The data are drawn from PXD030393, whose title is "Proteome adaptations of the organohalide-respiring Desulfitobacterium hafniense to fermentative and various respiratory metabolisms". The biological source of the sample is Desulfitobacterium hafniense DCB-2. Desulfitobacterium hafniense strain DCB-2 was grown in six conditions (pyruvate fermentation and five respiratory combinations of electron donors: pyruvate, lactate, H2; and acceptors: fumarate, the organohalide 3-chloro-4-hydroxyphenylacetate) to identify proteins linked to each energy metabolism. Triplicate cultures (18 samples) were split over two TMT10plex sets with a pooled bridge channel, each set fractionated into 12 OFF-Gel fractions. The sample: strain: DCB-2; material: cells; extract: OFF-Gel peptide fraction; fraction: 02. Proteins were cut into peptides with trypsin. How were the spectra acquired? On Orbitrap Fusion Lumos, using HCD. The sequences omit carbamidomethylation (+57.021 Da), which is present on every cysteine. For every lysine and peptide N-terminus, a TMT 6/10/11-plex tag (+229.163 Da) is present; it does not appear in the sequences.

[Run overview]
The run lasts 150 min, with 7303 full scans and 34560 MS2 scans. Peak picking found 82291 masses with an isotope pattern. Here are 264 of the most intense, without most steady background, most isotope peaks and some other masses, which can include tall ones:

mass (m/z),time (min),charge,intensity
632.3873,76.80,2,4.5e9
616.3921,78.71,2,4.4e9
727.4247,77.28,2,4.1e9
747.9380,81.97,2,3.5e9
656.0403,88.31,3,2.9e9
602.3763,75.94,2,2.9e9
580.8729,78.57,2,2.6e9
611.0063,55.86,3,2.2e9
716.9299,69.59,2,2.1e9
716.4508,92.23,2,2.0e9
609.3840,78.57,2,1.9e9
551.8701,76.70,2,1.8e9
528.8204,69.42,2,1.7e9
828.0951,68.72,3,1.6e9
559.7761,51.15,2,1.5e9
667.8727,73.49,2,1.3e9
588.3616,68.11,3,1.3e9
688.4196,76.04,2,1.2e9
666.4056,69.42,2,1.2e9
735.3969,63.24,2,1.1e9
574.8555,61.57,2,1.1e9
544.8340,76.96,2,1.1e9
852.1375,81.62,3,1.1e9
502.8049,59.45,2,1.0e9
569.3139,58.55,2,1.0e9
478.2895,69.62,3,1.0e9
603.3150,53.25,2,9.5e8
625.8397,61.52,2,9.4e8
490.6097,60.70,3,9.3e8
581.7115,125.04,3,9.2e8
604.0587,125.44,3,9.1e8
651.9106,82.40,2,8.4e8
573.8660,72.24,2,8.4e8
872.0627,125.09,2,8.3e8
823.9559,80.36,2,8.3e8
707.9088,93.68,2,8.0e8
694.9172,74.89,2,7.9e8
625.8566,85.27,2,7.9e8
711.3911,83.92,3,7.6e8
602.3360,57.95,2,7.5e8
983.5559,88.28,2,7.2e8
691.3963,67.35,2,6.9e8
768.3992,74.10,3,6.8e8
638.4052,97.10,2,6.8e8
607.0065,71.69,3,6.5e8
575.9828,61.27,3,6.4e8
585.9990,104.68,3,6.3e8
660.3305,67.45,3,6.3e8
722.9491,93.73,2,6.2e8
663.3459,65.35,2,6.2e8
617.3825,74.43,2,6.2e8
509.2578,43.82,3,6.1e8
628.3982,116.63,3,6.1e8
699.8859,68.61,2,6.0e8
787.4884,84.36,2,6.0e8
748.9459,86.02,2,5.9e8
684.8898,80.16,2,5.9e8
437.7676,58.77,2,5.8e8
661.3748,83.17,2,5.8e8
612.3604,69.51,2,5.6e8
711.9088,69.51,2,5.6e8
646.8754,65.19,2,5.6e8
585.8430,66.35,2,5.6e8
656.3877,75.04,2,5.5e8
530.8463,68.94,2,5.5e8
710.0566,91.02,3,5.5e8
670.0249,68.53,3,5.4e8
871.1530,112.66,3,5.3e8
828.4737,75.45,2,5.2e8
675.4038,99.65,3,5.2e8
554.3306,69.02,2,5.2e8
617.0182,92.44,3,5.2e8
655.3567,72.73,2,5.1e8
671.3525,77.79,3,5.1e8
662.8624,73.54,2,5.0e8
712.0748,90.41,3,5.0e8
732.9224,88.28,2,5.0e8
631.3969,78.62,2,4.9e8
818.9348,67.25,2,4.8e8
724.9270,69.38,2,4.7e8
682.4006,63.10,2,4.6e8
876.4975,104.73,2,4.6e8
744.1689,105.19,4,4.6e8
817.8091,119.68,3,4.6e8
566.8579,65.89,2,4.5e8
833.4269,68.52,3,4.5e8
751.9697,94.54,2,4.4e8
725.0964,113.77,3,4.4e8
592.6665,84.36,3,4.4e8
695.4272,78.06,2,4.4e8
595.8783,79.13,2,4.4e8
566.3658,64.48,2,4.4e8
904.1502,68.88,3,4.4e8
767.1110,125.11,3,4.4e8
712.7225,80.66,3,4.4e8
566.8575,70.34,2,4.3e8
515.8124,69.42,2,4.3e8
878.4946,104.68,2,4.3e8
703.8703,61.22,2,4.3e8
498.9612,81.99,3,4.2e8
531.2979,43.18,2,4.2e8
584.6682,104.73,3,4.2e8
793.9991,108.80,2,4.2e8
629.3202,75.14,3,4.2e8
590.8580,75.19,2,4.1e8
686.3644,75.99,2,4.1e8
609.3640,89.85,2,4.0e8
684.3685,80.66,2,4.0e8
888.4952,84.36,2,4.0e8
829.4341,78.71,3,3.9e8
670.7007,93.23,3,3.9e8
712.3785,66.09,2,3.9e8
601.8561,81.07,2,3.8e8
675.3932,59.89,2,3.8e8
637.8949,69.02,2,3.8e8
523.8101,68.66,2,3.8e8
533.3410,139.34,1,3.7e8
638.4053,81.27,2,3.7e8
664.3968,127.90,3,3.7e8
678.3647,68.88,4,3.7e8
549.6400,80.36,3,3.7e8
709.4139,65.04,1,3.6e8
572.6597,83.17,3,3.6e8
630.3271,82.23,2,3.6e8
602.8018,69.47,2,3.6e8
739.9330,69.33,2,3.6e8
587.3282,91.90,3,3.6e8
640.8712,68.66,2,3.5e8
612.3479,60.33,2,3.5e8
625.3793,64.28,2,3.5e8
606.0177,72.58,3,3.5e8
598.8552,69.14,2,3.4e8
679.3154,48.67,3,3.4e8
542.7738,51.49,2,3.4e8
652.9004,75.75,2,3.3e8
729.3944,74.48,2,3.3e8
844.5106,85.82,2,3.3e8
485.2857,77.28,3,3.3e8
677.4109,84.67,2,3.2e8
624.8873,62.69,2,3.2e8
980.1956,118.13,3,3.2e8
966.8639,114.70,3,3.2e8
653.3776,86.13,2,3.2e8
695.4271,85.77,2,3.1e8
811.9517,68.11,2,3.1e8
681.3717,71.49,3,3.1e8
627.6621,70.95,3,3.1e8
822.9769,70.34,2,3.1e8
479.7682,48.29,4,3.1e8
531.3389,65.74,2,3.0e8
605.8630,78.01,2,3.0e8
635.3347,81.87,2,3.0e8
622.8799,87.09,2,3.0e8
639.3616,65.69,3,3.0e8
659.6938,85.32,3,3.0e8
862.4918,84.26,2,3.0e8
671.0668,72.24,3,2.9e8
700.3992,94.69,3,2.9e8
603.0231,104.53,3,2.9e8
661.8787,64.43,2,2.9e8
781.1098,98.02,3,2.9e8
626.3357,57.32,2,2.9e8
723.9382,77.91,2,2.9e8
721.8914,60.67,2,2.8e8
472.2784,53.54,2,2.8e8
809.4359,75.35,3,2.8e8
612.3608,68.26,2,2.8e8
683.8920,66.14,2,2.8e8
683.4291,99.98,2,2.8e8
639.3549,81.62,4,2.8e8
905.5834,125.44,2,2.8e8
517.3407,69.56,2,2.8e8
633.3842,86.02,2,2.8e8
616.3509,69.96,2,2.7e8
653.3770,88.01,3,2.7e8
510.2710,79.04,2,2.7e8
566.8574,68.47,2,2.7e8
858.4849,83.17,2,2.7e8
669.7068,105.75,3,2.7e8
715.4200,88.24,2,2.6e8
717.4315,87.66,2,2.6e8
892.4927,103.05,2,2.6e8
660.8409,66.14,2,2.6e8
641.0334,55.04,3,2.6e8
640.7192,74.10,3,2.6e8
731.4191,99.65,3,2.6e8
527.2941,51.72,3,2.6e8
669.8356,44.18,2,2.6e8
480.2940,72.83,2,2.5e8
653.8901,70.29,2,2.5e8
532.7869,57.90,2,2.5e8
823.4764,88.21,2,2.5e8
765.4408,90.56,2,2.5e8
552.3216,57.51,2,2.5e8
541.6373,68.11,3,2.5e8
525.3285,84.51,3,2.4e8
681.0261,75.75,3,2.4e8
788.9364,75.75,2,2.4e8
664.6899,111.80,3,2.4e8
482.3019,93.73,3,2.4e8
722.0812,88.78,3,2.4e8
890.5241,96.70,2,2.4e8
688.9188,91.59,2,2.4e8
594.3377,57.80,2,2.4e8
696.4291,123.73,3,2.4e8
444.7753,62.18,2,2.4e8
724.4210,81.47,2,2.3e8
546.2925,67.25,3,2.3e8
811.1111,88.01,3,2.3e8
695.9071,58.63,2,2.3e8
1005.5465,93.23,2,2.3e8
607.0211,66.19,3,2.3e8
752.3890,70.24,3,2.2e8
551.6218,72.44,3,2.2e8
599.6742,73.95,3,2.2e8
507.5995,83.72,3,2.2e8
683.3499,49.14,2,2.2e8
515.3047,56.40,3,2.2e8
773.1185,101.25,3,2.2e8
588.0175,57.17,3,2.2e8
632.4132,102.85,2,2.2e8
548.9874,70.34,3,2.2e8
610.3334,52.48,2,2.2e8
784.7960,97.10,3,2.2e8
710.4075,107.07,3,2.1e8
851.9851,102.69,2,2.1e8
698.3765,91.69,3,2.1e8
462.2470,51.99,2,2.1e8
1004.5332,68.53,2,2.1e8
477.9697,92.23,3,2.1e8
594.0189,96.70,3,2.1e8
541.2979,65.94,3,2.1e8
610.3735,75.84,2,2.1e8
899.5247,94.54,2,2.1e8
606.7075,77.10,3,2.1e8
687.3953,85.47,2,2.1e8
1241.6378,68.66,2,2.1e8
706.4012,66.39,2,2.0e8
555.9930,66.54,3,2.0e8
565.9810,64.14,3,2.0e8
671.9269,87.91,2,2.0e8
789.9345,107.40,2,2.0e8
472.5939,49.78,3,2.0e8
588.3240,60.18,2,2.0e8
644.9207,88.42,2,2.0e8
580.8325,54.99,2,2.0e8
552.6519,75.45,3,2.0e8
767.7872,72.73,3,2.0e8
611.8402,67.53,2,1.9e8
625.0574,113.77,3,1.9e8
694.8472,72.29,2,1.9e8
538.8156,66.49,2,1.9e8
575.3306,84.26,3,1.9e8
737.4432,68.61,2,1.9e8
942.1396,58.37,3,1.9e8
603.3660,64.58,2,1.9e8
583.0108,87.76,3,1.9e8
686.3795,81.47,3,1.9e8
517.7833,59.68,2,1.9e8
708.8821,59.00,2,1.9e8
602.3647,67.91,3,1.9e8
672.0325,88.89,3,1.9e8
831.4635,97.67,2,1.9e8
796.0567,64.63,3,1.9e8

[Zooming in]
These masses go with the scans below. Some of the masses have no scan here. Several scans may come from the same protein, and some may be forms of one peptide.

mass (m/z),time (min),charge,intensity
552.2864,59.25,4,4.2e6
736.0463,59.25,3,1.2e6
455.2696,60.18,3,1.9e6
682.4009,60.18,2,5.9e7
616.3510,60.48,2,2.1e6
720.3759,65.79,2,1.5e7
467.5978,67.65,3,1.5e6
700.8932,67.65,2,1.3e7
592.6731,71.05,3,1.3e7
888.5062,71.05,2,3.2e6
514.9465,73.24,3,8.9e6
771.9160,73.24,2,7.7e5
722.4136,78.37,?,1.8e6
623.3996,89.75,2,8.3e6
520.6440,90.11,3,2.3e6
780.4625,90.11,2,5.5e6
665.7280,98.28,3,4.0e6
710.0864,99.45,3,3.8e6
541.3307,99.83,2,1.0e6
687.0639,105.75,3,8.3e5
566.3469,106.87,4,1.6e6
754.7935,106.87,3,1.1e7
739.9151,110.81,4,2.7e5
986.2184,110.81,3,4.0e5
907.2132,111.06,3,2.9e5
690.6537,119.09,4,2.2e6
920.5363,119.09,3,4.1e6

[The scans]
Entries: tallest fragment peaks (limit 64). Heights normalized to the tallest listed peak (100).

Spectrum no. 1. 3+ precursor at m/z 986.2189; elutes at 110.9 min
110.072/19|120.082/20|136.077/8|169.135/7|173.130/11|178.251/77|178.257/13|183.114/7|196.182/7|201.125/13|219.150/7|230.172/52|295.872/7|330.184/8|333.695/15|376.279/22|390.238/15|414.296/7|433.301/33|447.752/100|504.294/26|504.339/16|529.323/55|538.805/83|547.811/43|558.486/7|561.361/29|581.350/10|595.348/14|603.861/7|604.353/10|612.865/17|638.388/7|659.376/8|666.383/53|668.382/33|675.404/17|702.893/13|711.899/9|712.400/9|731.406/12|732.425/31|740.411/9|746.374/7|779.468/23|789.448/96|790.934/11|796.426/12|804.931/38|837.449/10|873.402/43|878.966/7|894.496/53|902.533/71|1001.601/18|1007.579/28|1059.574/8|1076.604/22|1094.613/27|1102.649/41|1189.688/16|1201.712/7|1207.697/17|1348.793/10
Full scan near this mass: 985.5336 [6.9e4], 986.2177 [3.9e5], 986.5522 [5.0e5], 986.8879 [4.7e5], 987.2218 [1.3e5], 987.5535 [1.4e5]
Peptide call: ALDHIDLSLQSGEFVTVIGGNGAGK
How sure: almost certain, 99%
Protein: ABC transporter related (Dhaf_4551, B8FWQ4)
Fragment assignments: 110.072: imm. H, 120.082: imm. F, 173.130: LS-CO internal, 183.114: LS-H2O internal, 201.125: LS internal, 230.172: intact tag, 333.695: b4++, 376.279: y1, 390.238: b5++, 414.296: b2, 433.301: y2, 447.752: b6++, 504.294: b7++, 504.339: y3, 529.323: b3, 538.805: b8-H2O++, 547.811: b8++, 561.361: y4, 595.348: b9-H2O++, 604.353: b9++, 638.388: a4, 659.376: b10-H2O++, 666.383: b4, 668.382: b10++, 675.404: y5, 702.893: b11-H2O++, 711.899: b11++, 712.400: b11++ iso1, 731.406: b12-H2O++, 732.425: y6, 740.411: b12++, 779.468: b5, 789.448: y7, 804.931: b13++, 894.496: b6, 902.533: y8, 1001.601: y9, 1007.579: b7, 1076.604: b8-H2O, 1094.613: b8, 1102.649: y10, 1189.688: b9-H2O, 1201.712: y11, 1207.697: b9, 1348.793: y12

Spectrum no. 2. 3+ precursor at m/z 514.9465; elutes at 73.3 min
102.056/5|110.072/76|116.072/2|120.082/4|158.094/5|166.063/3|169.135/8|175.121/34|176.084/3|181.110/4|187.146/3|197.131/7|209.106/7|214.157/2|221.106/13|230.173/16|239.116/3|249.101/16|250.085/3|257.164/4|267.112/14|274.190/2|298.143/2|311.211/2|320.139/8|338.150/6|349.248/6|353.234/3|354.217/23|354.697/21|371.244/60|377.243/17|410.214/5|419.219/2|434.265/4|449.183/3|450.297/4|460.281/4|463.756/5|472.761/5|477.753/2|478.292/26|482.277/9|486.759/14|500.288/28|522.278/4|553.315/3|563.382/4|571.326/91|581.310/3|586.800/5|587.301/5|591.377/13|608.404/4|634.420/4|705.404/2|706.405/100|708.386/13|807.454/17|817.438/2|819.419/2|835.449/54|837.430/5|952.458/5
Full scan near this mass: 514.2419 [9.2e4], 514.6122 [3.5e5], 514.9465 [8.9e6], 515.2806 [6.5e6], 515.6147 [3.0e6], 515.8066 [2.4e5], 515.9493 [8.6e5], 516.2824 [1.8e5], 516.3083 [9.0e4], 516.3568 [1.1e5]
Peptide call: FTLDEHAEPVR
How sure: almost certain, 99%
Protein: Uncharacterized protein (Dhaf_1557, B8FP82)
Fragment assignments: 102.056: imm. E, 110.072: imm. H, 120.082: imm. F, 158.094: y1-NH3, 169.135: PV-CO internal, 175.121: y1, 181.110: HA-CO internal, 197.131: PV internal, 209.106: HA internal, 230.173: intact tag, 239.116: EH-CO internal, 249.101: EH-H2O internal, 257.164: y2-NH3, 267.112: EH internal, 274.190: y2, 298.143: AEP internal, 320.139: EHA-H2O internal, 338.150: EHA internal, 349.248: a1, 353.234: y3-H2O, 354.217: y3-NH3, 354.697: y6++, 371.244: y3, 377.243: b1, 410.214: y7-H2O++, 419.219: y7++, 450.297: a2, 460.281: b2-H2O, 477.753: b6-H2O++, 478.292: b2, 482.277: y4-H2O, 486.759: b6++, 500.288: y4, 522.278: b7++, 553.315: y5-H2O, 563.382: a3, 571.326: y5, 586.800: b8++, 587.301: b8++ iso1, 591.377: b3, 706.405: b4, 708.386: y6, 807.454: a5, 817.438: b5-H2O, 819.419: y7-H2O, 835.449: b5, 837.430: y7, 952.458: y8

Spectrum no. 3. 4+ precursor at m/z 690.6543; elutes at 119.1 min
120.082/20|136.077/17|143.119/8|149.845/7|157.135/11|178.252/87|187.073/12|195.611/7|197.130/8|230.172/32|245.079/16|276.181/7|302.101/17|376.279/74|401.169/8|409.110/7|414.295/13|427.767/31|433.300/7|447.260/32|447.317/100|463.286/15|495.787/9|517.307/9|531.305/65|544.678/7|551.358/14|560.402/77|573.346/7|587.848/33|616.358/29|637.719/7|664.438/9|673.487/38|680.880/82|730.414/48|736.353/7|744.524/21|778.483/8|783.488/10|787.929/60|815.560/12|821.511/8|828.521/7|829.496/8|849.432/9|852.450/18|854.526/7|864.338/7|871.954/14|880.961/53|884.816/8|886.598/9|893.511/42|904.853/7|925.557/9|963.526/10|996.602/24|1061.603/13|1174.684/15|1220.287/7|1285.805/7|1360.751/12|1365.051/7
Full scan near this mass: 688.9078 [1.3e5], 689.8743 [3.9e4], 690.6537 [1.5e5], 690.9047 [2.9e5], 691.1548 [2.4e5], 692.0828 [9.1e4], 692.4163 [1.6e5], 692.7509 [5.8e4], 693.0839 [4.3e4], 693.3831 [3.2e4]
Peptide call: AIHINDPALGEVDEGIAAAILAK
How sure: almost certain, 99%
Protein: Electron transfer flavoprotein subunit beta (Dhaf_2862, B8FXG6)
Fragment assignments: 187.073: GE internal, 230.172: intact tag, 245.079: DE internal, 276.181: b3++, 302.101: DEG internal, 376.279: y1, 401.169: GEVD internal, 414.295: b2, 447.260: b6++, 447.317: y2, 495.787: b7++, 531.305: b8++, 551.358: b3, 560.402: y3, 587.848: b9++, 616.358: b10++, 664.438: b4, 673.487: y4, 680.880: b11++, 730.414: b12++, 744.524: y5, 778.483: b5, 787.929: b13++, 815.560: y6, 852.450: b14++, 871.954: b15-H2O++, 880.961: b15++, 886.598: y7, 893.511: b6, 1061.603: b8, 1174.684: b9, 1360.751: b11

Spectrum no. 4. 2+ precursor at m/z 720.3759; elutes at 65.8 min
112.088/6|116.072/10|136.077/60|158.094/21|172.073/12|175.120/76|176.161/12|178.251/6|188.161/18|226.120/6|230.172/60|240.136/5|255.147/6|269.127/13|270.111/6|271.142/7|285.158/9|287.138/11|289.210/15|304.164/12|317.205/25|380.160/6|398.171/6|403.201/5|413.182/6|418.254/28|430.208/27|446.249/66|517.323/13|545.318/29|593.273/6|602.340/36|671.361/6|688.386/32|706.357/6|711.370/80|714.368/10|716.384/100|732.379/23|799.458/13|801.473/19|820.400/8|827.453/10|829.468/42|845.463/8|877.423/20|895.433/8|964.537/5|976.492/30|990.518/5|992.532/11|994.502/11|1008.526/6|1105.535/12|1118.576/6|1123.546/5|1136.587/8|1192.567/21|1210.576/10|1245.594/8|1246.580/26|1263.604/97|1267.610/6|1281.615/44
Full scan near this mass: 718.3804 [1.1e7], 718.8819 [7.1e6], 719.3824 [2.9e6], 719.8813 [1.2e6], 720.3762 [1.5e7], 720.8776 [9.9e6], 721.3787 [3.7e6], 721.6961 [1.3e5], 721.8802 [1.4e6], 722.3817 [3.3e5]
Peptide call: QTADSYLQER
How sure: highly likely, 85%
Protein: Putative anaerobic dehydrogenase (DSY0893, Q24Z60)
Fragment assignments: 112.088: imm. R-NH3, 136.077: imm. Y, 158.094: y1-NH3, 175.120: y1, 230.172: intact tag, 287.138: y2-NH3, 304.164: y2, 711.370: precursor-H2O++, 714.368: b5-H2O, 732.379: b5, 990.518: b7-H2O, 1008.526: b7, 1118.576: b8-H2O, 1136.587: b8

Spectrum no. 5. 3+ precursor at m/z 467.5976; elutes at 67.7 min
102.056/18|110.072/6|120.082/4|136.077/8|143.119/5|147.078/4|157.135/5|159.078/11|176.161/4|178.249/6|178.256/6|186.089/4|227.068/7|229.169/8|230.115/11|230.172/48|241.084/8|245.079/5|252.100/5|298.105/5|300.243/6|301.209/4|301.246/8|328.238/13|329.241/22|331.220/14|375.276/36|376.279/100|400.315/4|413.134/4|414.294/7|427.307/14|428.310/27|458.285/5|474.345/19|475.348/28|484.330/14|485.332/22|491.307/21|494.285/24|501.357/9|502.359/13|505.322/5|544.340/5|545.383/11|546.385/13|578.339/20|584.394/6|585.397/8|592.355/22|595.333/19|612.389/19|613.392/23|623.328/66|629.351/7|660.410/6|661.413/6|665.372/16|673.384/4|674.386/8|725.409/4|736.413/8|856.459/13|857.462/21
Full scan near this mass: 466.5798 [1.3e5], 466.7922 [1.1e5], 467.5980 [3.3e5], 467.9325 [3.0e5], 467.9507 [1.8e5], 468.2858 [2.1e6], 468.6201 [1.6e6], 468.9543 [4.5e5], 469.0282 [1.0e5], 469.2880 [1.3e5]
Peptide call: TYEISSDK
How sure: almost certain, 99%
Protein: YbbR family protein (Dhaf_0833, B8FX10)
Fragment assignments: 102.056: imm. E, 136.077: imm. Y, 230.172: intact tag, 331.220: b1, 376.279: y1, 491.307: y2, 494.285: b2, 578.339: y3, 595.333: a3, 623.328: b3, 665.372: y4, 736.413: b4
Looks chimeric with: VVGQEDAVK/3 at m/z 468.29, with 428.310: b2, 475.348: y2, 485.332: b3, 546.385: y3, 613.392: b4, 661.413: y4, 857.462: b6

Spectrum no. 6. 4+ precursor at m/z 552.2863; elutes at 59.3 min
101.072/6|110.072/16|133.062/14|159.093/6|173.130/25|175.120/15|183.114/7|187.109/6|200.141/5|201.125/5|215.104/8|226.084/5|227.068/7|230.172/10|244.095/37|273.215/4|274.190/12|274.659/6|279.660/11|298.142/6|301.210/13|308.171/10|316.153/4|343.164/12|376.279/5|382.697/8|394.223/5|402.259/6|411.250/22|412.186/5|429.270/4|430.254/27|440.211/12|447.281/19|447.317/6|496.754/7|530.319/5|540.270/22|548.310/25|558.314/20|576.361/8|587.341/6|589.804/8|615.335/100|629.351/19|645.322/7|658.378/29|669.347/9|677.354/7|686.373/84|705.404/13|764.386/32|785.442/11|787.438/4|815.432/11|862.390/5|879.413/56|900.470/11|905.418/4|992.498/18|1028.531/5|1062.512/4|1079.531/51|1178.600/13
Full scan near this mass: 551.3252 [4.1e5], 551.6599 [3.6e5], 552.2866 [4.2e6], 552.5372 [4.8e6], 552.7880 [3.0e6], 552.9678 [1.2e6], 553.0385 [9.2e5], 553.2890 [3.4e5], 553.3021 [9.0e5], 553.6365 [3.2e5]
Peptide call: AEQGAVDQVSIDSEHHVR
How sure: almost certain, 99%
Protein: Ferredoxin (Dhaf_1265, B8G1A7)
Fragment assignments: 101.072: imm. Q, 110.072: imm. H, 173.130: SI-CO internal, 175.120: y1, 183.114: SI-H2O internal, 187.109: VS internal, 201.125: SI internal, 215.104: VD internal, 230.172: intact tag, 244.095: DQ internal, 273.215: a1, 274.190: y2, 274.659: y4++, 298.142: SID-H2O internal, 301.210: b1, 316.153: SID internal, 343.164: VDQ internal, 382.697: y6++, 394.223: y3-NH3, 402.259: a2, 411.250: y3, 430.254: b2, 440.211: y7++, 496.754: y8++, 530.319: a3, 540.270: y9++, 548.310: y4, 558.314: b3, 587.341: a4, 589.804: y10++, 615.335: b4, 645.322: y11-NH3++, 658.378: a5, 669.347: b5-NH3, 677.354: y5, 686.373: b5, 764.386: y6, 785.442: b6, 862.390: y7-NH3, 879.413: y7, 900.470: b7, 992.498: y8, 1028.531: b8, 1062.512: y9-NH3, 1079.531: y9, 1178.600: y10

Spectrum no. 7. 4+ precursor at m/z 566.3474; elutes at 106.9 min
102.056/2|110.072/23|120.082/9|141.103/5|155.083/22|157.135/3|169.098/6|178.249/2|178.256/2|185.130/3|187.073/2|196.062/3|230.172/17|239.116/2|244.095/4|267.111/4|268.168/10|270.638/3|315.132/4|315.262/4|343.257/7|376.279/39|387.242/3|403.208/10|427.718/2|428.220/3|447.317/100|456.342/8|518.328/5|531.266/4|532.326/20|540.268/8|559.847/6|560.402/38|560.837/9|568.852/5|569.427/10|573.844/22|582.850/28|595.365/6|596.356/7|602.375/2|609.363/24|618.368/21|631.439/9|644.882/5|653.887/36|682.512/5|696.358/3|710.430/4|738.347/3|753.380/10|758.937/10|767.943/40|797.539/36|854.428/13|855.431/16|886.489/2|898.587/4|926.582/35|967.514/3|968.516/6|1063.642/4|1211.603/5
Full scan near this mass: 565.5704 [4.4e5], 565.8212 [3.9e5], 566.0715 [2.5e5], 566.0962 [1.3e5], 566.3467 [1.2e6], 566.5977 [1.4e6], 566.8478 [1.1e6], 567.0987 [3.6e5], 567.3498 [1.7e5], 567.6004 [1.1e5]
Peptide call: ILLLDEHTAALDPAIAK
How sure: almost certain, 99%
Protein: ABC transporter related (Dhaf_4551, B8FWQ4)
Fragment assignments: 102.056: imm. E, 110.072: imm. H, 141.103: PA-CO internal, 157.135: AL-CO internal, 169.098: PA internal, 185.130: AL internal, 230.172: intact tag, 239.116: HT internal, 267.111: EH internal, 315.262: a1, 343.257: b1, 376.279: y1, 447.317: y2, 456.342: b2, 532.326: b7++, 560.402: y3, 569.427: b3, 573.844: b8-H2O++, 582.850: b8++, 609.363: b9-H2O++, 618.368: b9++, 631.439: y4, 644.882: b10-H2O++, 653.887: b10++, 682.512: b4, 710.430: b11++, 758.937: b12-H2O++, 767.943: b12++, 797.539: b5, 898.587: a6, 926.582: b6, 1063.642: b7

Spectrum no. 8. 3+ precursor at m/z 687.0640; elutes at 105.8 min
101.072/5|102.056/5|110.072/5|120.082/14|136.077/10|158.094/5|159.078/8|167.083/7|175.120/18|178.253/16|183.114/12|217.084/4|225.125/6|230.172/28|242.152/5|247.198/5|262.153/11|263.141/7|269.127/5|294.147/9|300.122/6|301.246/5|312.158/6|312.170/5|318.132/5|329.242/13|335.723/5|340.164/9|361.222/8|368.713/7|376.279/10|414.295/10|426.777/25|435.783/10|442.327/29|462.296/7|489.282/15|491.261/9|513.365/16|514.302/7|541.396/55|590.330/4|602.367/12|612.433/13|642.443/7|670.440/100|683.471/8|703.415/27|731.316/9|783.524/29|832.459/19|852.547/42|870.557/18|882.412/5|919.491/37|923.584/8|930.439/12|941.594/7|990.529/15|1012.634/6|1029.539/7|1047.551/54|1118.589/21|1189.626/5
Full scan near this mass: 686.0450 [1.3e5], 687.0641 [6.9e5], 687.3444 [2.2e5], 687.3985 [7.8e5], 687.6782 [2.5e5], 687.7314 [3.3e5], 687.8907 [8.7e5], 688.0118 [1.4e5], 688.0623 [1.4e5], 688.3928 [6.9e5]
Peptide call: VLVELSAAGASETLQVSR
How sure: almost certain, 99%
Protein: YbbR family protein (Dhaf_0833, B8FX10)
Fragment assignments: 101.072: imm. Q, 102.056: imm. E, 158.094: y1-NH3, 159.078: SA internal, 175.120: y1, 217.084: SE internal, 230.172: intact tag, 242.152: LQ internal, 262.153: y2, 300.122: SET-H2O internal, 301.246: a1, 318.132: SET internal, 329.242: b1, 361.222: y3, 442.327: b2, 489.282: y4, 541.396: b3, 602.367: y5, 642.443: a4, 670.440: b4, 703.415: y6, 783.524: b5, 832.459: y7, 852.547: b6-H2O, 870.557: b6, 919.491: y8, 923.584: b7-H2O, 941.594: b7, 990.529: y9, 1012.634: b8, 1029.539: y10-H2O, 1047.551: y10, 1118.589: y11, 1189.626: y12

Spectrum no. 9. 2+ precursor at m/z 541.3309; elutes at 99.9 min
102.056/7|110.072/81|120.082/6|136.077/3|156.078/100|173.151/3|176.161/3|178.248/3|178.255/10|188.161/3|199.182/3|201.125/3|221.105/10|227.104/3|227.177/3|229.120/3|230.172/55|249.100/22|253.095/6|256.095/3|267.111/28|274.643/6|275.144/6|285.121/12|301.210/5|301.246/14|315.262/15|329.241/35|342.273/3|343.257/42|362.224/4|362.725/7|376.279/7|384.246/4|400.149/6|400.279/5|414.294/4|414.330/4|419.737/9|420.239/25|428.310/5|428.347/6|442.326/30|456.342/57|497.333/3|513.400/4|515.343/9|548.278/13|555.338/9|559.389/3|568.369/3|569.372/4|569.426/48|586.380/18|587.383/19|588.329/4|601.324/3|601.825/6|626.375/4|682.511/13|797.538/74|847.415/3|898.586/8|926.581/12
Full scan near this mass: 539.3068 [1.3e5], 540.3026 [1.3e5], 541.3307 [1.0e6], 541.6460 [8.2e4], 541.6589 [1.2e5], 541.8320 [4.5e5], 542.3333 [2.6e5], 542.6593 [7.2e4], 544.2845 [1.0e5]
Peptide call: LLLLDEH
How sure: about even, 50%
Not ruled out: ILLLDEH (about even, 50%)
Mass alone cannot separate the I and L versions.
Protein: ABC transporter related (Dhaf_4551, B8FWQ4)
Fragment assignments (best match): 102.056: imm. E, 110.072: imm. H, 156.078: y1, 199.182: LL-CO internal, 201.125: LD-CO internal, 227.177: LL internal, 229.120: LD internal, 230.172: intact tag, 267.111: y2-H2O, 285.121: y2, 315.262: a1, 343.257: b1, 400.149: y3, 428.347: a2, 456.342: b2, 569.426: b3, 682.511: b4, 797.538: b5, 898.586: a6, 926.581: b6

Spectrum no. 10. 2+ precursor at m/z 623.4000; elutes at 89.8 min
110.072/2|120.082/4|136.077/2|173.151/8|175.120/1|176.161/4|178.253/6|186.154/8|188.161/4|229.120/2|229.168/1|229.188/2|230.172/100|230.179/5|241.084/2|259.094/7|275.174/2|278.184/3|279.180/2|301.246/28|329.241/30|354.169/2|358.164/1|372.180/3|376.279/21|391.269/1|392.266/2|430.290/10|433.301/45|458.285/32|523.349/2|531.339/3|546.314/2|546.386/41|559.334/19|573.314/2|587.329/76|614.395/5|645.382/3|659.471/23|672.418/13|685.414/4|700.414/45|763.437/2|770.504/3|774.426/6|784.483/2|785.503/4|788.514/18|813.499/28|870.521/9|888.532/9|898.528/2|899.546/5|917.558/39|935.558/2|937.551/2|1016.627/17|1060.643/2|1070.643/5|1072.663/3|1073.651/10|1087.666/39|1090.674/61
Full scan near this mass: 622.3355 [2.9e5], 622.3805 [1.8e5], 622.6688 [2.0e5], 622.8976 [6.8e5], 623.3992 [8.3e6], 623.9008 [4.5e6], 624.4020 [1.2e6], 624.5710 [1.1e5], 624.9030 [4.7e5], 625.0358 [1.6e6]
Peptide call: VEEILGK
How sure: almost certain, 99%
Protein: Metal dependent phosphohydrolase (Dhaf_3139, B8G0A1)
Fragment assignments: 230.172: intact tag, 241.084: EE-H2O internal, 259.094: EE internal, 301.246: a1, 329.241: b1, 354.169: EEI-H2O internal, 372.180: EEI internal, 376.279: y1, 430.290: a2, 433.301: y2, 458.285: b2, 546.386: y3, 559.334: a3, 587.329: b3, 614.395: precursor-H2O++, 659.471: y4, 672.418: a4, 700.414: b4, 770.504: y5-H2O, 785.503: a5, 788.514: y5, 813.499: b5, 870.521: b6, 899.546: y6-H2O, 917.558: y6

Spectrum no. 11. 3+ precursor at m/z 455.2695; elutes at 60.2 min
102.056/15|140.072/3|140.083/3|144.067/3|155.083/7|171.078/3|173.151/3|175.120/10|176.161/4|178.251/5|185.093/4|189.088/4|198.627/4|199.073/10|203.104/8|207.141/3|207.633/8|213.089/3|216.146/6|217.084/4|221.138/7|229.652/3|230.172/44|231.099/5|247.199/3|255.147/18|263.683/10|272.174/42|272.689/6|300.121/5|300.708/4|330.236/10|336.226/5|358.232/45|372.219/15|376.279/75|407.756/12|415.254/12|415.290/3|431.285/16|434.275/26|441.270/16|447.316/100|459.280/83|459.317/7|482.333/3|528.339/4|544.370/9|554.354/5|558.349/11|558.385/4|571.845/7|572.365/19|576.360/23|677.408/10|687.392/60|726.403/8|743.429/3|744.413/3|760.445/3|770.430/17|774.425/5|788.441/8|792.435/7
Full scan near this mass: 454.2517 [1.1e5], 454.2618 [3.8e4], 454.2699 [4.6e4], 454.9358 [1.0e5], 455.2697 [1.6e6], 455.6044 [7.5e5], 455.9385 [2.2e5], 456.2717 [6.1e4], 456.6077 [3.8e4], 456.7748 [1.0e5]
Peptide call: QTIDTEAK
How sure: almost certain, 99%
Protein: Electron transfer flavoprotein subunit beta (Dhaf_2862, B8FXG6)
Fragment assignments: 102.056: imm. E, 189.088: DT-CO internal, 199.073: DT-H2O internal, 203.104: TE-CO internal, 213.089: TE-H2O internal, 217.084: DT internal, 230.172: intact tag, 231.099: TE internal, 330.236: a1, 358.232: b1, 376.279: y1, 431.285: a2, 441.270: b2-H2O, 447.316: y2, 459.280: b2, 544.370: a3, 554.354: b3-H2O, 558.349: y3-H2O, 572.365: b3, 576.360: y3, 677.408: y4, 687.392: b4, 760.445: a5, 770.430: b5-H2O, 774.425: y5-H2O, 788.441: b5, 792.435: y5

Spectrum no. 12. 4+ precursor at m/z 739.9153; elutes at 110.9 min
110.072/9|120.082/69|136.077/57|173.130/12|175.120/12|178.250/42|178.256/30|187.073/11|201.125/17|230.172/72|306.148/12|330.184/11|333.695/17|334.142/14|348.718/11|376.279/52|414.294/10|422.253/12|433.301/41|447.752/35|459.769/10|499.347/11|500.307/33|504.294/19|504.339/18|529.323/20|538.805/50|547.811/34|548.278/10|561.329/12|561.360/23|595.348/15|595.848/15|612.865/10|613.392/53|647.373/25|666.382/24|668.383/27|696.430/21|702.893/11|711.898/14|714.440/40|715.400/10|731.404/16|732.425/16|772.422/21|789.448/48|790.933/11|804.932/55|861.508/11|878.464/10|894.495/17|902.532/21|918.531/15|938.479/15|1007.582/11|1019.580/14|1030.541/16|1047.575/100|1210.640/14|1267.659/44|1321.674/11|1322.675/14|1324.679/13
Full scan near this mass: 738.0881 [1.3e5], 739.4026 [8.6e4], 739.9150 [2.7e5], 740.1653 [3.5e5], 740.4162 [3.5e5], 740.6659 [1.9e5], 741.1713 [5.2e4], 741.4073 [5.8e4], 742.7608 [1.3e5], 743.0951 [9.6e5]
Same neutral mass as scan 1, at another charge and at about the same time. The peaks in common include that scan's b13++, y1, y2, y3, y4, y6, y7 and y8.
Peptide call: ALDHIDLSLQSGEFVTVIGGNGAGK
How sure: almost certain, 99%
Protein: ABC transporter related (Dhaf_4551, B8FWQ4)
Fragment assignments: 110.072: imm. H, 120.082: imm. F, 173.130: LS-CO internal, 187.073: GE internal, 201.125: LS internal, 230.172: intact tag, 333.695: b4++, 334.142: GEF internal, 376.279: y1, 414.294: b2, 433.301: y2, 447.752: b6++, 504.294: b7++, 504.339: y3, 529.323: b3, 538.805: b8-H2O++, 547.811: b8++, 561.360: y4, 595.348: b9-H2O++, 595.848: b9-H2O++ iso1, 666.382: b4, 668.383: b10++, 702.893: b11-H2O++, 711.898: b11++, 715.400: y6-NH3, 731.404: b12-H2O++, 732.425: y6, 772.422: y7-NH3, 789.448: y7, 804.932: b13++, 878.464: b14++, 894.495: b6, 902.532: y8, 1007.582: b7

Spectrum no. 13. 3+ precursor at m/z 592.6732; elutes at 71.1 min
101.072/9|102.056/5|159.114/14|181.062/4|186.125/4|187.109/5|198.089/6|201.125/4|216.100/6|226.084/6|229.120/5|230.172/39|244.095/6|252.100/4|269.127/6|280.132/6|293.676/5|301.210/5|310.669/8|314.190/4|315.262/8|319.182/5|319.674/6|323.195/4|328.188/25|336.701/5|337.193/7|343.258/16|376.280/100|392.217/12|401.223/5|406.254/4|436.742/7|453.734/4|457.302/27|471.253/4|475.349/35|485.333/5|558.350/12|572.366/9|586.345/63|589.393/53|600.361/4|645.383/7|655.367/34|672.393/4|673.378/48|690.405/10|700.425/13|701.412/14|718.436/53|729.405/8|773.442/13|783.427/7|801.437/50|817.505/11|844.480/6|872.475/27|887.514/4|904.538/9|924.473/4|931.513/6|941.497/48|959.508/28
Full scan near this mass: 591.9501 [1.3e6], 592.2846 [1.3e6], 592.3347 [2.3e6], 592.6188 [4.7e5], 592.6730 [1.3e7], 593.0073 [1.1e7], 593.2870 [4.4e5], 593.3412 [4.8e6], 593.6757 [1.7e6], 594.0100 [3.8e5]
Peptide call: INESQASVENVK
How sure: almost certain, 99%
Protein: Uncharacterized protein (Dhaf_2679, B8FW93)
Fragment assignments: 101.072: imm. Q, 102.056: imm. E, 159.114: SV-CO internal, 187.109: SV internal, 198.089: SQ-H2O internal, 201.125: VE-CO internal, 216.100: SQ internal, 226.084: NE-H2O internal, 229.120: VE internal, 230.172: intact tag, 244.095: NE internal, 315.262: a1, 343.258: b1, 376.280: y1, 457.302: b2, 475.349: y2, 558.350: a3, 572.366: y3-NH3, 586.345: b3, 589.393: y3, 645.383: a4, 655.367: b4-H2O, 673.378: b4, 700.425: y4-H2O, 701.412: y4-NH3, 718.436: y4, 773.442: a5, 783.427: b5-H2O, 801.437: b5, 817.505: y5, 844.480: a6, 872.475: b6, 887.514: y6-NH3, 904.538: y6, 931.513: a7, 941.497: b7-H2O, 959.508: b7

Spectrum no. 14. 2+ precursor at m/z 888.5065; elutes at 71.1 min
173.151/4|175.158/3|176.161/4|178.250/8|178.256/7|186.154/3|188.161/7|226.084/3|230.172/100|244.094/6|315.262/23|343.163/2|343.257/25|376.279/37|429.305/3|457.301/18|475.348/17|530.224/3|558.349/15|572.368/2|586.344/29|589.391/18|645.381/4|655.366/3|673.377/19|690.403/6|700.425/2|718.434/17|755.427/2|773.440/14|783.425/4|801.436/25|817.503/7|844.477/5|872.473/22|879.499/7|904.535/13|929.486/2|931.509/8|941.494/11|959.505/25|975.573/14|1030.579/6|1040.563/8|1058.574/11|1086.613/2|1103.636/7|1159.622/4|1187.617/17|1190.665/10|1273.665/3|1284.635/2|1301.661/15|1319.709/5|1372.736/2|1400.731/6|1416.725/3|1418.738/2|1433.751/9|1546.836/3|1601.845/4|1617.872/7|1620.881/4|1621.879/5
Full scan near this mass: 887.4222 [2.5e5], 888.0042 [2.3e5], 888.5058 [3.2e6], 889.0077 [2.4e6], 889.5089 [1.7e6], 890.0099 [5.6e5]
Same neutral mass as scan 13, in a different charge state and at about the same time. The peaks in common include scan 13's b6, b7, y1, y2, y3, y4, y5 and y6.
Peptide call: INESQASVENVK
How sure: almost certain, 99%
Protein: Uncharacterized protein (Dhaf_2679, B8FW93)
Fragment assignments: 226.084: NE-H2O internal, 230.172: intact tag, 244.094: NE internal, 315.262: a1, 343.163: VEN internal, 343.257: b1, 376.279: y1, 429.305: a2, 457.301: b2, 475.348: y2, 558.349: a3, 572.368: y3-NH3, 586.344: b3, 589.391: y3, 645.381: a4, 655.366: b4-H2O, 673.377: b4, 700.425: y4-H2O, 718.434: y4, 773.440: a5, 783.425: b5-H2O, 801.436: b5, 817.503: y5, 844.477: a6, 872.473: b6, 879.499: precursor-H2O++, 904.535: y6, 931.509: a7, 941.494: b7-H2O, 959.505: b7, 975.573: y7, 1030.579: a8, 1040.563: b8-H2O, 1058.574: b8, 1086.613: y8-NH3, 1103.636: y8, 1159.622: a9, 1187.617: b9, 1190.665: y9, 1273.665: a10, 1284.635: b10-NH3, 1301.661: b10, 1319.709: y10, 1372.736: a11, 1400.731: b11, 1416.725: y11-NH3, 1433.751: y11

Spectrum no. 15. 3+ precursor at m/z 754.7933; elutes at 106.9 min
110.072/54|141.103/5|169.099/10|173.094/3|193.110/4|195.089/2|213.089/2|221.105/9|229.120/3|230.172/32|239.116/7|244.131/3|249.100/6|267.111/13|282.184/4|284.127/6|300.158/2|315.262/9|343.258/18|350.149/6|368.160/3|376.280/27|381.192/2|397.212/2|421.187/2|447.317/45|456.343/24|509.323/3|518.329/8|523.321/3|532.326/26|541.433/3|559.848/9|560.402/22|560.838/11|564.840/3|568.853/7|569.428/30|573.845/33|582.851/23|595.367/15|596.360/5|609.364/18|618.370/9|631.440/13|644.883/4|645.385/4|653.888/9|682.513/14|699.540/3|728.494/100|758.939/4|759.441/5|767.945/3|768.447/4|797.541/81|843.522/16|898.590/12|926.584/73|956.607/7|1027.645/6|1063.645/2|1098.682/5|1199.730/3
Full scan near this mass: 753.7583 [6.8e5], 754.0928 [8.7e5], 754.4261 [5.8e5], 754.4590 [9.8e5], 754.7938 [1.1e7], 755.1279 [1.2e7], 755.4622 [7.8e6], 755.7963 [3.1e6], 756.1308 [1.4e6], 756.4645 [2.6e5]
Same neutral mass as scan 7, at another charge and at about the same time. Shared peaks include scan 7's b8++, b9++, b10++, b12++, y1, y2, y3 and y4.
Peptide call: ILLLDEHTAALDPAIAK
How sure: almost certain, 99%
Protein: ABC transporter related (Dhaf_4551, B8FWQ4)
Fragment assignments: 110.072: imm. H, 141.103: PA-CO internal, 169.099: PA internal, 173.094: TA internal, 213.089: DP internal, 221.105: HT-H2O internal, 229.120: LD internal, 230.172: intact tag, 239.116: HT internal, 244.131: TAA internal, 249.100: EH-H2O internal, 267.111: EH internal, 282.184: PAI internal, 284.127: DPA internal, 300.158: ALD internal, 315.262: a1, 343.258: b1, 350.149: EHT-H2O internal, 368.160: EHT internal, 376.280: y1, 381.192: HTAA internal, 397.212: ALDP internal, 447.317: y2, 456.343: b2, 523.321: b7-H2O++, 532.326: b7++, 541.433: a3, 560.402: y3, 569.428: b3, 573.845: b8-H2O++, 582.851: b8++, 609.364: b9-H2O++, 618.370: b9++, 631.440: y4, 644.883: b10-H2O++, 645.385: b10-H2O++ iso1, 653.888: b10++, 682.513: b4, 728.494: y5, 758.939: b12-H2O++, 759.441: b12-H2O++ iso1, 767.945: b12++, 768.447: b12++ iso1, 797.541: b5, 843.522: y6, 898.590: a6, 926.584: b6, 956.607: y7, 1027.645: y8, 1063.645: b7, 1098.682: y9, 1199.730: y10

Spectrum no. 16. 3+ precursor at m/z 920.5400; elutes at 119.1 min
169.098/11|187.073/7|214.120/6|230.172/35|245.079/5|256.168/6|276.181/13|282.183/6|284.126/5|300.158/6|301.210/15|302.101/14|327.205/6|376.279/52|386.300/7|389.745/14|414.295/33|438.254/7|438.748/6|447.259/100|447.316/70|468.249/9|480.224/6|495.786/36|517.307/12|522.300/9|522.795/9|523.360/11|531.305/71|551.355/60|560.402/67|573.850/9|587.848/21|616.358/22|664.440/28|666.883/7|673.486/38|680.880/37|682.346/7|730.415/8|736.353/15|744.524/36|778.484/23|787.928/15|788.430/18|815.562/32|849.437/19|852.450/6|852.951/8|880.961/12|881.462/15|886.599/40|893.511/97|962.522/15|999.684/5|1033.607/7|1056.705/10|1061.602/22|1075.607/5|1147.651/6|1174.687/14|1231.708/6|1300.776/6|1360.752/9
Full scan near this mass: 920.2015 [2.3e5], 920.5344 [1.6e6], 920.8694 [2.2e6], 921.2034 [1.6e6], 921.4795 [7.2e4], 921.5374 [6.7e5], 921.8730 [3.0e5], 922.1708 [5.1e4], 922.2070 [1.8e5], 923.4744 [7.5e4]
The same neutral mass as scan 3, at another charge and at about the same time. Recurring here: that scan's b15++, y1, y2, y3, y4, y5, y6 and y7.
Peptide call: AIHINDPALGEVDEGIAAAILAK
How sure: almost certain, 99%
Protein: Electron transfer flavoprotein subunit beta (Dhaf_2862, B8FXG6)
Fragment assignments: 169.098: PA internal, 187.073: GE internal, 214.120: AAA internal, 230.172: intact tag, 245.079: DE internal, 256.168: IAA internal, 276.181: b3++, 282.183: PAL internal, 284.126: DPA internal, 300.158: LGE internal, 301.210: b1, 302.101: DEG internal, 327.205: IAAA internal, 376.279: y1, 386.300: a2, 389.745: b5++, 414.295: b2, 438.254: b6-H2O++, 438.748: b6-NH3++, 447.259: b6++, 447.316: y2, 468.249: PALGE internal, 480.224: HIND internal, 495.786: b7++, 522.300: b8-H2O++, 522.795: b8-NH3++, 523.360: a3, 531.305: b8++, 551.355: b3, 560.402: y3, 587.848: b9++, 616.358: b10++, 664.440: b4, 673.486: y4, 680.880: b11++, 730.415: b12++, 744.524: y5, 778.484: b5, 787.928: b13++, 788.430: b13++ iso1, 815.562: y6, 852.450: b14++, 852.951: b14++ iso1, 880.961: b15++, 881.462: b15++ iso1, 886.599: y7, 893.511: b6, 999.684: y8, 1033.607: a8, 1056.705: y9, 1061.602: b8, 1174.687: b9, 1231.708: b10, 1300.776: y11, 1360.752: b11

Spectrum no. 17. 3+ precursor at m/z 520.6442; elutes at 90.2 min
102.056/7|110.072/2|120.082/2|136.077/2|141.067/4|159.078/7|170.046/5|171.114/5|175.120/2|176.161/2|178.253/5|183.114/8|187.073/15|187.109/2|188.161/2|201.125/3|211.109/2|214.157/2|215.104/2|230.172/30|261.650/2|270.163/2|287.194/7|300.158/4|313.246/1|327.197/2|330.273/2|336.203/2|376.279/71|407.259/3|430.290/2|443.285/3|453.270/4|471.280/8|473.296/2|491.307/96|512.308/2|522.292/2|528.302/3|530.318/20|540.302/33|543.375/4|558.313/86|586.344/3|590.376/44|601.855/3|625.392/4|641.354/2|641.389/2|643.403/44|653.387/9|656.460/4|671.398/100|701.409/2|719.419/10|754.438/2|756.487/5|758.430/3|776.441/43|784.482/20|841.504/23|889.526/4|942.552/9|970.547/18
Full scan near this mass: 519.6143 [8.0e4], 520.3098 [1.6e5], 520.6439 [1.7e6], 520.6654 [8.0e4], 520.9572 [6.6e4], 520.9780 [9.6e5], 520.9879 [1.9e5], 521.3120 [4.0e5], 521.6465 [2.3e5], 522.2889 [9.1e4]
Peptide call: GPSSLLGEVDK
How sure: almost certain, 99%
Protein: YbbR family protein (Dhaf_0833, B8FX10)
Fragment assignments: 102.056: imm. E, 159.078: GE-CO internal, 171.114: LG internal, 183.114: SL-H2O internal, 187.073: GE internal, 187.109: VD-CO internal, 201.125: SL internal, 215.104: VD internal, 230.172: intact tag, 287.194: b1, 300.158: LGE internal, 376.279: y1, 443.285: a3, 453.270: b3-H2O, 471.280: b3, 473.296: y2-H2O, 491.307: y2, 530.318: a4, 540.302: b4-H2O, 558.313: b4, 590.376: y3, 643.403: a5, 653.387: b5-H2O, 671.398: b5, 701.409: y4-H2O, 719.419: y4, 756.487: a6, 758.430: y5-H2O, 776.441: y5, 784.482: b6, 841.504: b7, 889.526: y6, 942.552: a8, 970.547: b8

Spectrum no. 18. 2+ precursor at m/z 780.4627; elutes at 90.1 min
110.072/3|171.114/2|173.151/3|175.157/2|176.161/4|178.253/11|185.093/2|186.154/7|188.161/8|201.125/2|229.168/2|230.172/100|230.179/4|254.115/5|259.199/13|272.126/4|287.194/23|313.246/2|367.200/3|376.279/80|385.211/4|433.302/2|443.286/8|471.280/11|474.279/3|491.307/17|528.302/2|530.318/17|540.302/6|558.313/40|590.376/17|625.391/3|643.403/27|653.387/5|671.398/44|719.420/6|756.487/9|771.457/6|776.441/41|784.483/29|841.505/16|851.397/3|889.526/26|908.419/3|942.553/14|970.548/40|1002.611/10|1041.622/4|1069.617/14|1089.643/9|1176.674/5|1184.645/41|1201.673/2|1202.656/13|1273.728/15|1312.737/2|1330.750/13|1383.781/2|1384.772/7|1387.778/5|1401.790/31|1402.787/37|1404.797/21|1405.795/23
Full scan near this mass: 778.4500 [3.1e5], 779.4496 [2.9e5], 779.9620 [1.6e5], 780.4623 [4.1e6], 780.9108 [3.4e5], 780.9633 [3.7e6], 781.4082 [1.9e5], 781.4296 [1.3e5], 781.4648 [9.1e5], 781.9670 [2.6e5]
Same neutral mass as scan 17, in a different charge state and at about the same time. The peaks in common include that scan's b7, b8, y1, y2, y3, y4, y5 and y6.
Peptide call: GPSSLLGEVDK
How sure: almost certain, 99%
Protein: YbbR family protein (Dhaf_0833, B8FX10)
Fragment assignments: 171.114: LG internal, 185.093: PS internal, 201.125: SL internal, 230.172: intact tag, 254.115: PSS-H2O internal, 259.199: a1, 272.126: PSS internal, 287.194: b1, 376.279: y1, 385.211: PSSL internal, 443.286: a3, 471.280: b3, 474.279: y2-NH3, 491.307: y2, 530.318: a4, 540.302: b4-H2O, 558.313: b4, 590.376: y3, 643.403: a5, 653.387: b5-H2O, 671.398: b5, 719.420: y4, 756.487: a6, 771.457: precursor-H2O++, 776.441: y5, 784.483: b6, 841.505: b7, 889.526: y6, 942.553: a8, 970.548: b8, 1002.611: y7, 1041.622: a9, 1069.617: b9, 1089.643: y8, 1176.674: y9, 1184.645: b10, 1273.728: y10

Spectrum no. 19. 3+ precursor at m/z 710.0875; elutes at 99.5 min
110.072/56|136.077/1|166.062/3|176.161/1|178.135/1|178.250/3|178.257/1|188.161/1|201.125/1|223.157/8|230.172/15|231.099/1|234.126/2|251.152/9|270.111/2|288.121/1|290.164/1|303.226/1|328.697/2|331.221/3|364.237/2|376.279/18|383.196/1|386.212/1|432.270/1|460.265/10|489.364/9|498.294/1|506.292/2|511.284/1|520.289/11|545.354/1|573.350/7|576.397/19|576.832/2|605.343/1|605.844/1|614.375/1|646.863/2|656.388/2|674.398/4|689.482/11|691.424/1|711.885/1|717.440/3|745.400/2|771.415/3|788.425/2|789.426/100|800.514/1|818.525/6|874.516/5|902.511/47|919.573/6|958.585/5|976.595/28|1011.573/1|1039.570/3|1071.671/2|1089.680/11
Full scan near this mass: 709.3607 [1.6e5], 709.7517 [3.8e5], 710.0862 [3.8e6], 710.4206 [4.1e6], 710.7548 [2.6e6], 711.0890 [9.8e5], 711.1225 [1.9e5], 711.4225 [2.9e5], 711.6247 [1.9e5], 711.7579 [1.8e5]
Peptide call: TELTDIHIGTELSLK
How sure: almost certain, 99%
Protein: Uncharacterized protein (Dhaf_2679, B8FW93)
Fragment assignments: 110.072: imm. H, 201.125: LS internal, 223.157: IH-CO internal, 230.172: intact tag, 231.099: TE internal, 251.152: IH internal, 270.111: GTE-H2O internal, 288.121: GTE internal, 303.226: a1, 331.221: b1, 364.237: IHI internal, 376.279: y1, 432.270: a2, 460.265: b2, 489.364: y2, 511.284: b7-H2O++, 520.289: b7++, 545.354: a3, 573.350: b3, 576.397: y3, 576.832: b8++, 605.343: b9++, 605.844: b9++ iso1, 646.863: b10-H2O++, 656.388: b4-H2O, 674.398: b4, 689.482: y4, 771.415: b5-H2O, 789.426: b5, 800.514: y5-H2O, 818.525: y5, 874.516: a6, 902.511: b6, 919.573: y6, 958.585: y7-H2O, 976.595: y7, 1011.573: a7, 1039.570: b7, 1071.671: y8-H2O, 1089.680: y8

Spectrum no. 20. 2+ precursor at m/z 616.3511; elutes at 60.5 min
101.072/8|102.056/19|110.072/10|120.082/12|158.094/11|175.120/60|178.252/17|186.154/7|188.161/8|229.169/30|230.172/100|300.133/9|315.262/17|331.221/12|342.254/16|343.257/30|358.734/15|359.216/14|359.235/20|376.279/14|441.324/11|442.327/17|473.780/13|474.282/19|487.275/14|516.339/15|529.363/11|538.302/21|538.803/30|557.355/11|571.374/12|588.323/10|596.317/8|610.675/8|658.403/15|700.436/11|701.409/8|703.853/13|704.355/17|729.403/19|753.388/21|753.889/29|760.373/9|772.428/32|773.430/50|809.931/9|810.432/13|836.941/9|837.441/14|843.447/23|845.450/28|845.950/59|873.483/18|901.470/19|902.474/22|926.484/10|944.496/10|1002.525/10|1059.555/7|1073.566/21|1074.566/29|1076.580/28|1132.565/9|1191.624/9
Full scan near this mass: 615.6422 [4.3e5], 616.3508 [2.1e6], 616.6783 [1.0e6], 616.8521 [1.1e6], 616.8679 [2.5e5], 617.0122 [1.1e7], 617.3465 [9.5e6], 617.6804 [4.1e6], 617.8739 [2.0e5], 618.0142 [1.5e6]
Peptide call: EQEINTIR
How sure: almost certain, 99%
Protein: Ppx/GppA phosphatase (Dhaf_2105, B8FS03)
Fragment assignments: 101.072: imm. Q, 102.056: imm. E, 158.094: y1-NH3, 175.120: y1, 230.172: intact tag, 331.221: a1, 359.216: b1, 487.275: b2, 588.323: a3, 701.409: a4, 729.403: b4, 843.447: b5, 873.483: y7, 926.484: b6-H2O, 944.496: b6
Looks chimeric with: LVSEDETEQGKR/3 at m/z 617.01, with 442.327: b2, 529.363: b3, 658.403: b4, 773.430: b5, 902.474: b6, 1132.565: b8, 1191.624: y8

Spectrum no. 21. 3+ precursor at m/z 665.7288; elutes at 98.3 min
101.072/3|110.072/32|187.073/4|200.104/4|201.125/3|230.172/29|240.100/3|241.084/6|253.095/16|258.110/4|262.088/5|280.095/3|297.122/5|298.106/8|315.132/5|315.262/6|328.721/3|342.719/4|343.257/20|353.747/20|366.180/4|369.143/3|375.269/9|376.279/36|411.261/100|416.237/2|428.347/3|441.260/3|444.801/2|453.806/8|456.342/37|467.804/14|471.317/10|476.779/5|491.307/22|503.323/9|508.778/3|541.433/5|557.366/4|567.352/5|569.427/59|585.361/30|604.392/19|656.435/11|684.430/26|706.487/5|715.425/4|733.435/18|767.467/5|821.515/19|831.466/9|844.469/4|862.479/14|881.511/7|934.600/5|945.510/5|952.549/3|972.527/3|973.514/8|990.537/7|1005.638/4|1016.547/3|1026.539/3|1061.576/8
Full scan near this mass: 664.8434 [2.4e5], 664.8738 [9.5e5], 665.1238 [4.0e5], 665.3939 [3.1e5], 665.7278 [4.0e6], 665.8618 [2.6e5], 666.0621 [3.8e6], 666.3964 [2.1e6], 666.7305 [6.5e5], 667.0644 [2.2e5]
Peptide call: LLIHDLAQEELDK
How sure: almost certain, 99%
Protein: Flavoprotein (Dhaf_2132, B8FS30)
Fragment assignments: 101.072: imm. Q, 110.072: imm. H, 200.104: AQ internal, 230.172: intact tag, 240.100: QE-H2O internal, 253.095: HD internal, 258.110: QE internal, 315.262: a1, 343.257: b1, 353.747: b4++, 366.180: IHD internal, 376.279: y1, 411.261: b5++, 428.347: a2, 456.342: b2, 467.804: b6++, 491.307: y2, 503.323: b7++, 541.433: a3, 567.352: b8++, 569.427: b3, 604.392: y3, 706.487: b4, 715.425: y4-H2O, 733.435: y4, 821.515: b5, 844.469: y5-H2O, 862.479: y5, 934.600: b6, 972.527: y6-H2O, 973.514: y6-NH3, 990.537: y6, 1005.638: b7, 1061.576: y7

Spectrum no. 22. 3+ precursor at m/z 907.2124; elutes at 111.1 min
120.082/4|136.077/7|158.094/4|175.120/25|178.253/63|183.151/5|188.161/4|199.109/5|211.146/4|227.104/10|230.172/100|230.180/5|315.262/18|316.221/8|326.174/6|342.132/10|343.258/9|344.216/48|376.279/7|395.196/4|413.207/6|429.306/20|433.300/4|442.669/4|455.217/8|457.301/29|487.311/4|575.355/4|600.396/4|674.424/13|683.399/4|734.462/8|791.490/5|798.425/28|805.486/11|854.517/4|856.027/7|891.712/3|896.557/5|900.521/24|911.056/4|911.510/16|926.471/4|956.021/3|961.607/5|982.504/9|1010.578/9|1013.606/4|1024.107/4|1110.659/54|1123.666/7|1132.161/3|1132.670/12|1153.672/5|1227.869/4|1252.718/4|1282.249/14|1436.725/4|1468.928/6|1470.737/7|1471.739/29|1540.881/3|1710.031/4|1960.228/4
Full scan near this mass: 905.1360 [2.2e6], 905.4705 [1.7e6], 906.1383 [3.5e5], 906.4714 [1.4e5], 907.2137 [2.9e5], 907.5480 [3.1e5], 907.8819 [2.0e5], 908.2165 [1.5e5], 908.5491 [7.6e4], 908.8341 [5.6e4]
Peptide call: NLPEDLVLEKPLPEVSVTIR
How sure: almost certain, 99%
Protein: YbbR family protein (Dhaf_0833, B8FX10)
Fragment assignments: 158.094: y1-NH3, 175.120: y1, 183.151: LP-CO internal, 199.109: PE-CO internal, 211.146: LP internal, 227.104: PE internal, 230.172: intact tag, 316.221: a1, 326.174: PEV internal, 342.132: PED internal, 344.216: b1, 413.207: PEVS internal, 429.306: a2, 455.217: LPED internal, 457.301: b2, 487.311: EK internal, 575.355: y5, 600.396: LEK internal, 674.424: y6, 683.399: b4, 734.462: y11++, 798.425: b5, 805.486: b10++, 896.557: y14-NH3++, 900.521: y8, 911.510: b6, 961.607: y15++, 1010.578: b7, 1013.606: y9, 1110.659: y10, 1123.666: b8, 1132.161: y18++, 1252.718: b9

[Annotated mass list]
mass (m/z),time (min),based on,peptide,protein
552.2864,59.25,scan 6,AEQGAVDQVSIDSEHHVR,Ferredoxin (B8G1A7)
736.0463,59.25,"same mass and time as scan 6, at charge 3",AEQGAVDQVSIDSEHHVR,Ferredoxin (B8G1A7)
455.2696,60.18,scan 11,QTIDTEAK,Electron transfer flavoprotein subunit beta (B8FXG6)
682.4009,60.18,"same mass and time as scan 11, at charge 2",QTIDTEAK,Electron transfer flavoprotein subunit beta (B8FXG6)
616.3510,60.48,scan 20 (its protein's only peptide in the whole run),EQEINTIR,Ppx/GppA phosphatase (B8FS03) (rests on one peptide)
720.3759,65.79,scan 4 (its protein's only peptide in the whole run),QTADSYLQER,Putative anaerobic dehydrogenase (Q24Z60) (rests on one peptide)
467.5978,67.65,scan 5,TYEISSDK,YbbR family protein (B8FX10)
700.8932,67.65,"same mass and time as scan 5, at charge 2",TYEISSDK,YbbR family protein (B8FX10)
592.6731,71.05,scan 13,INESQASVENVK,Uncharacterized protein (B8FW93)
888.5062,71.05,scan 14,INESQASVENVK,Uncharacterized protein (B8FW93)
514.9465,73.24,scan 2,FTLDEHAEPVR,Uncharacterized protein (B8FP82)
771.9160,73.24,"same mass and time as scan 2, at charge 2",FTLDEHAEPVR,Uncharacterized protein (B8FP82)
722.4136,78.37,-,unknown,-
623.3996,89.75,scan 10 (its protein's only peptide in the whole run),VEEILGK,Metal dependent phosphohydrolase (B8G0A1) (rests on one peptide)
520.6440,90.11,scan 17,GPSSLLGEVDK,YbbR family protein (B8FX10)
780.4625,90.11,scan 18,GPSSLLGEVDK,YbbR family protein (B8FX10)
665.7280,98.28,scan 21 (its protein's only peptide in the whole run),LLIHDLAQEELDK,Flavoprotein (B8FS30) (rests on one peptide)
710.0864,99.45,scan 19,TELTDIHIGTELSLK,Uncharacterized protein (B8FW93)
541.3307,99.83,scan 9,LLLLDEH (I or L uncertain),ABC transporter related (B8FWQ4)
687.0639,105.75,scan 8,VLVELSAAGASETLQVSR,YbbR family protein (B8FX10)
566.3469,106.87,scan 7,ILLLDEHTAALDPAIAK,ABC transporter related (B8FWQ4)
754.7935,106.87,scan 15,ILLLDEHTAALDPAIAK,ABC transporter related (B8FWQ4)
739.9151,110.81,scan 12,ALDHIDLSLQSGEFVTVIGGNGAGK,ABC transporter related (B8FWQ4)
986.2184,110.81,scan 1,ALDHIDLSLQSGEFVTVIGGNGAGK,ABC transporter related (B8FWQ4)
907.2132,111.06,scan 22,NLPEDLVLEKPLPEVSVTIR,YbbR family protein (B8FX10)
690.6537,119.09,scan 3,AIHINDPALGEVDEGIAAAILAK,Electron transfer flavoprotein subunit beta (B8FXG6)
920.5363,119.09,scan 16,AIHINDPALGEVDEGIAAAILAK,Electron transfer flavoprotein subunit beta (B8FXG6)

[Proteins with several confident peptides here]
- Scans 1, 7, 9, 12 and 15: 3 peptides of ABC transporter related (Dhaf_4551, B8FWQ4). These scans cover residues 21-45 and 169-185 of its 264 residues.
- Scans 3, 11 and 16: 2 peptides of Electron transfer flavoprotein subunit beta (Dhaf_2862, B8FXG6). These scans cover residues 9-16 and 81-103 of its 257 residues.
- Scans 5, 8, 17, 18 and 22: 4 peptides of YbbR family protein (Dhaf_0833, B8FX10). These scans cover residues 157-185, 286-293 and 332-351 of its 437 residues.
- Scans 13, 14 and 19: 2 peptides of Uncharacterized protein (Dhaf_2679, B8FW93). These scans cover residues 252-266 and 291-302 of its 337 residues.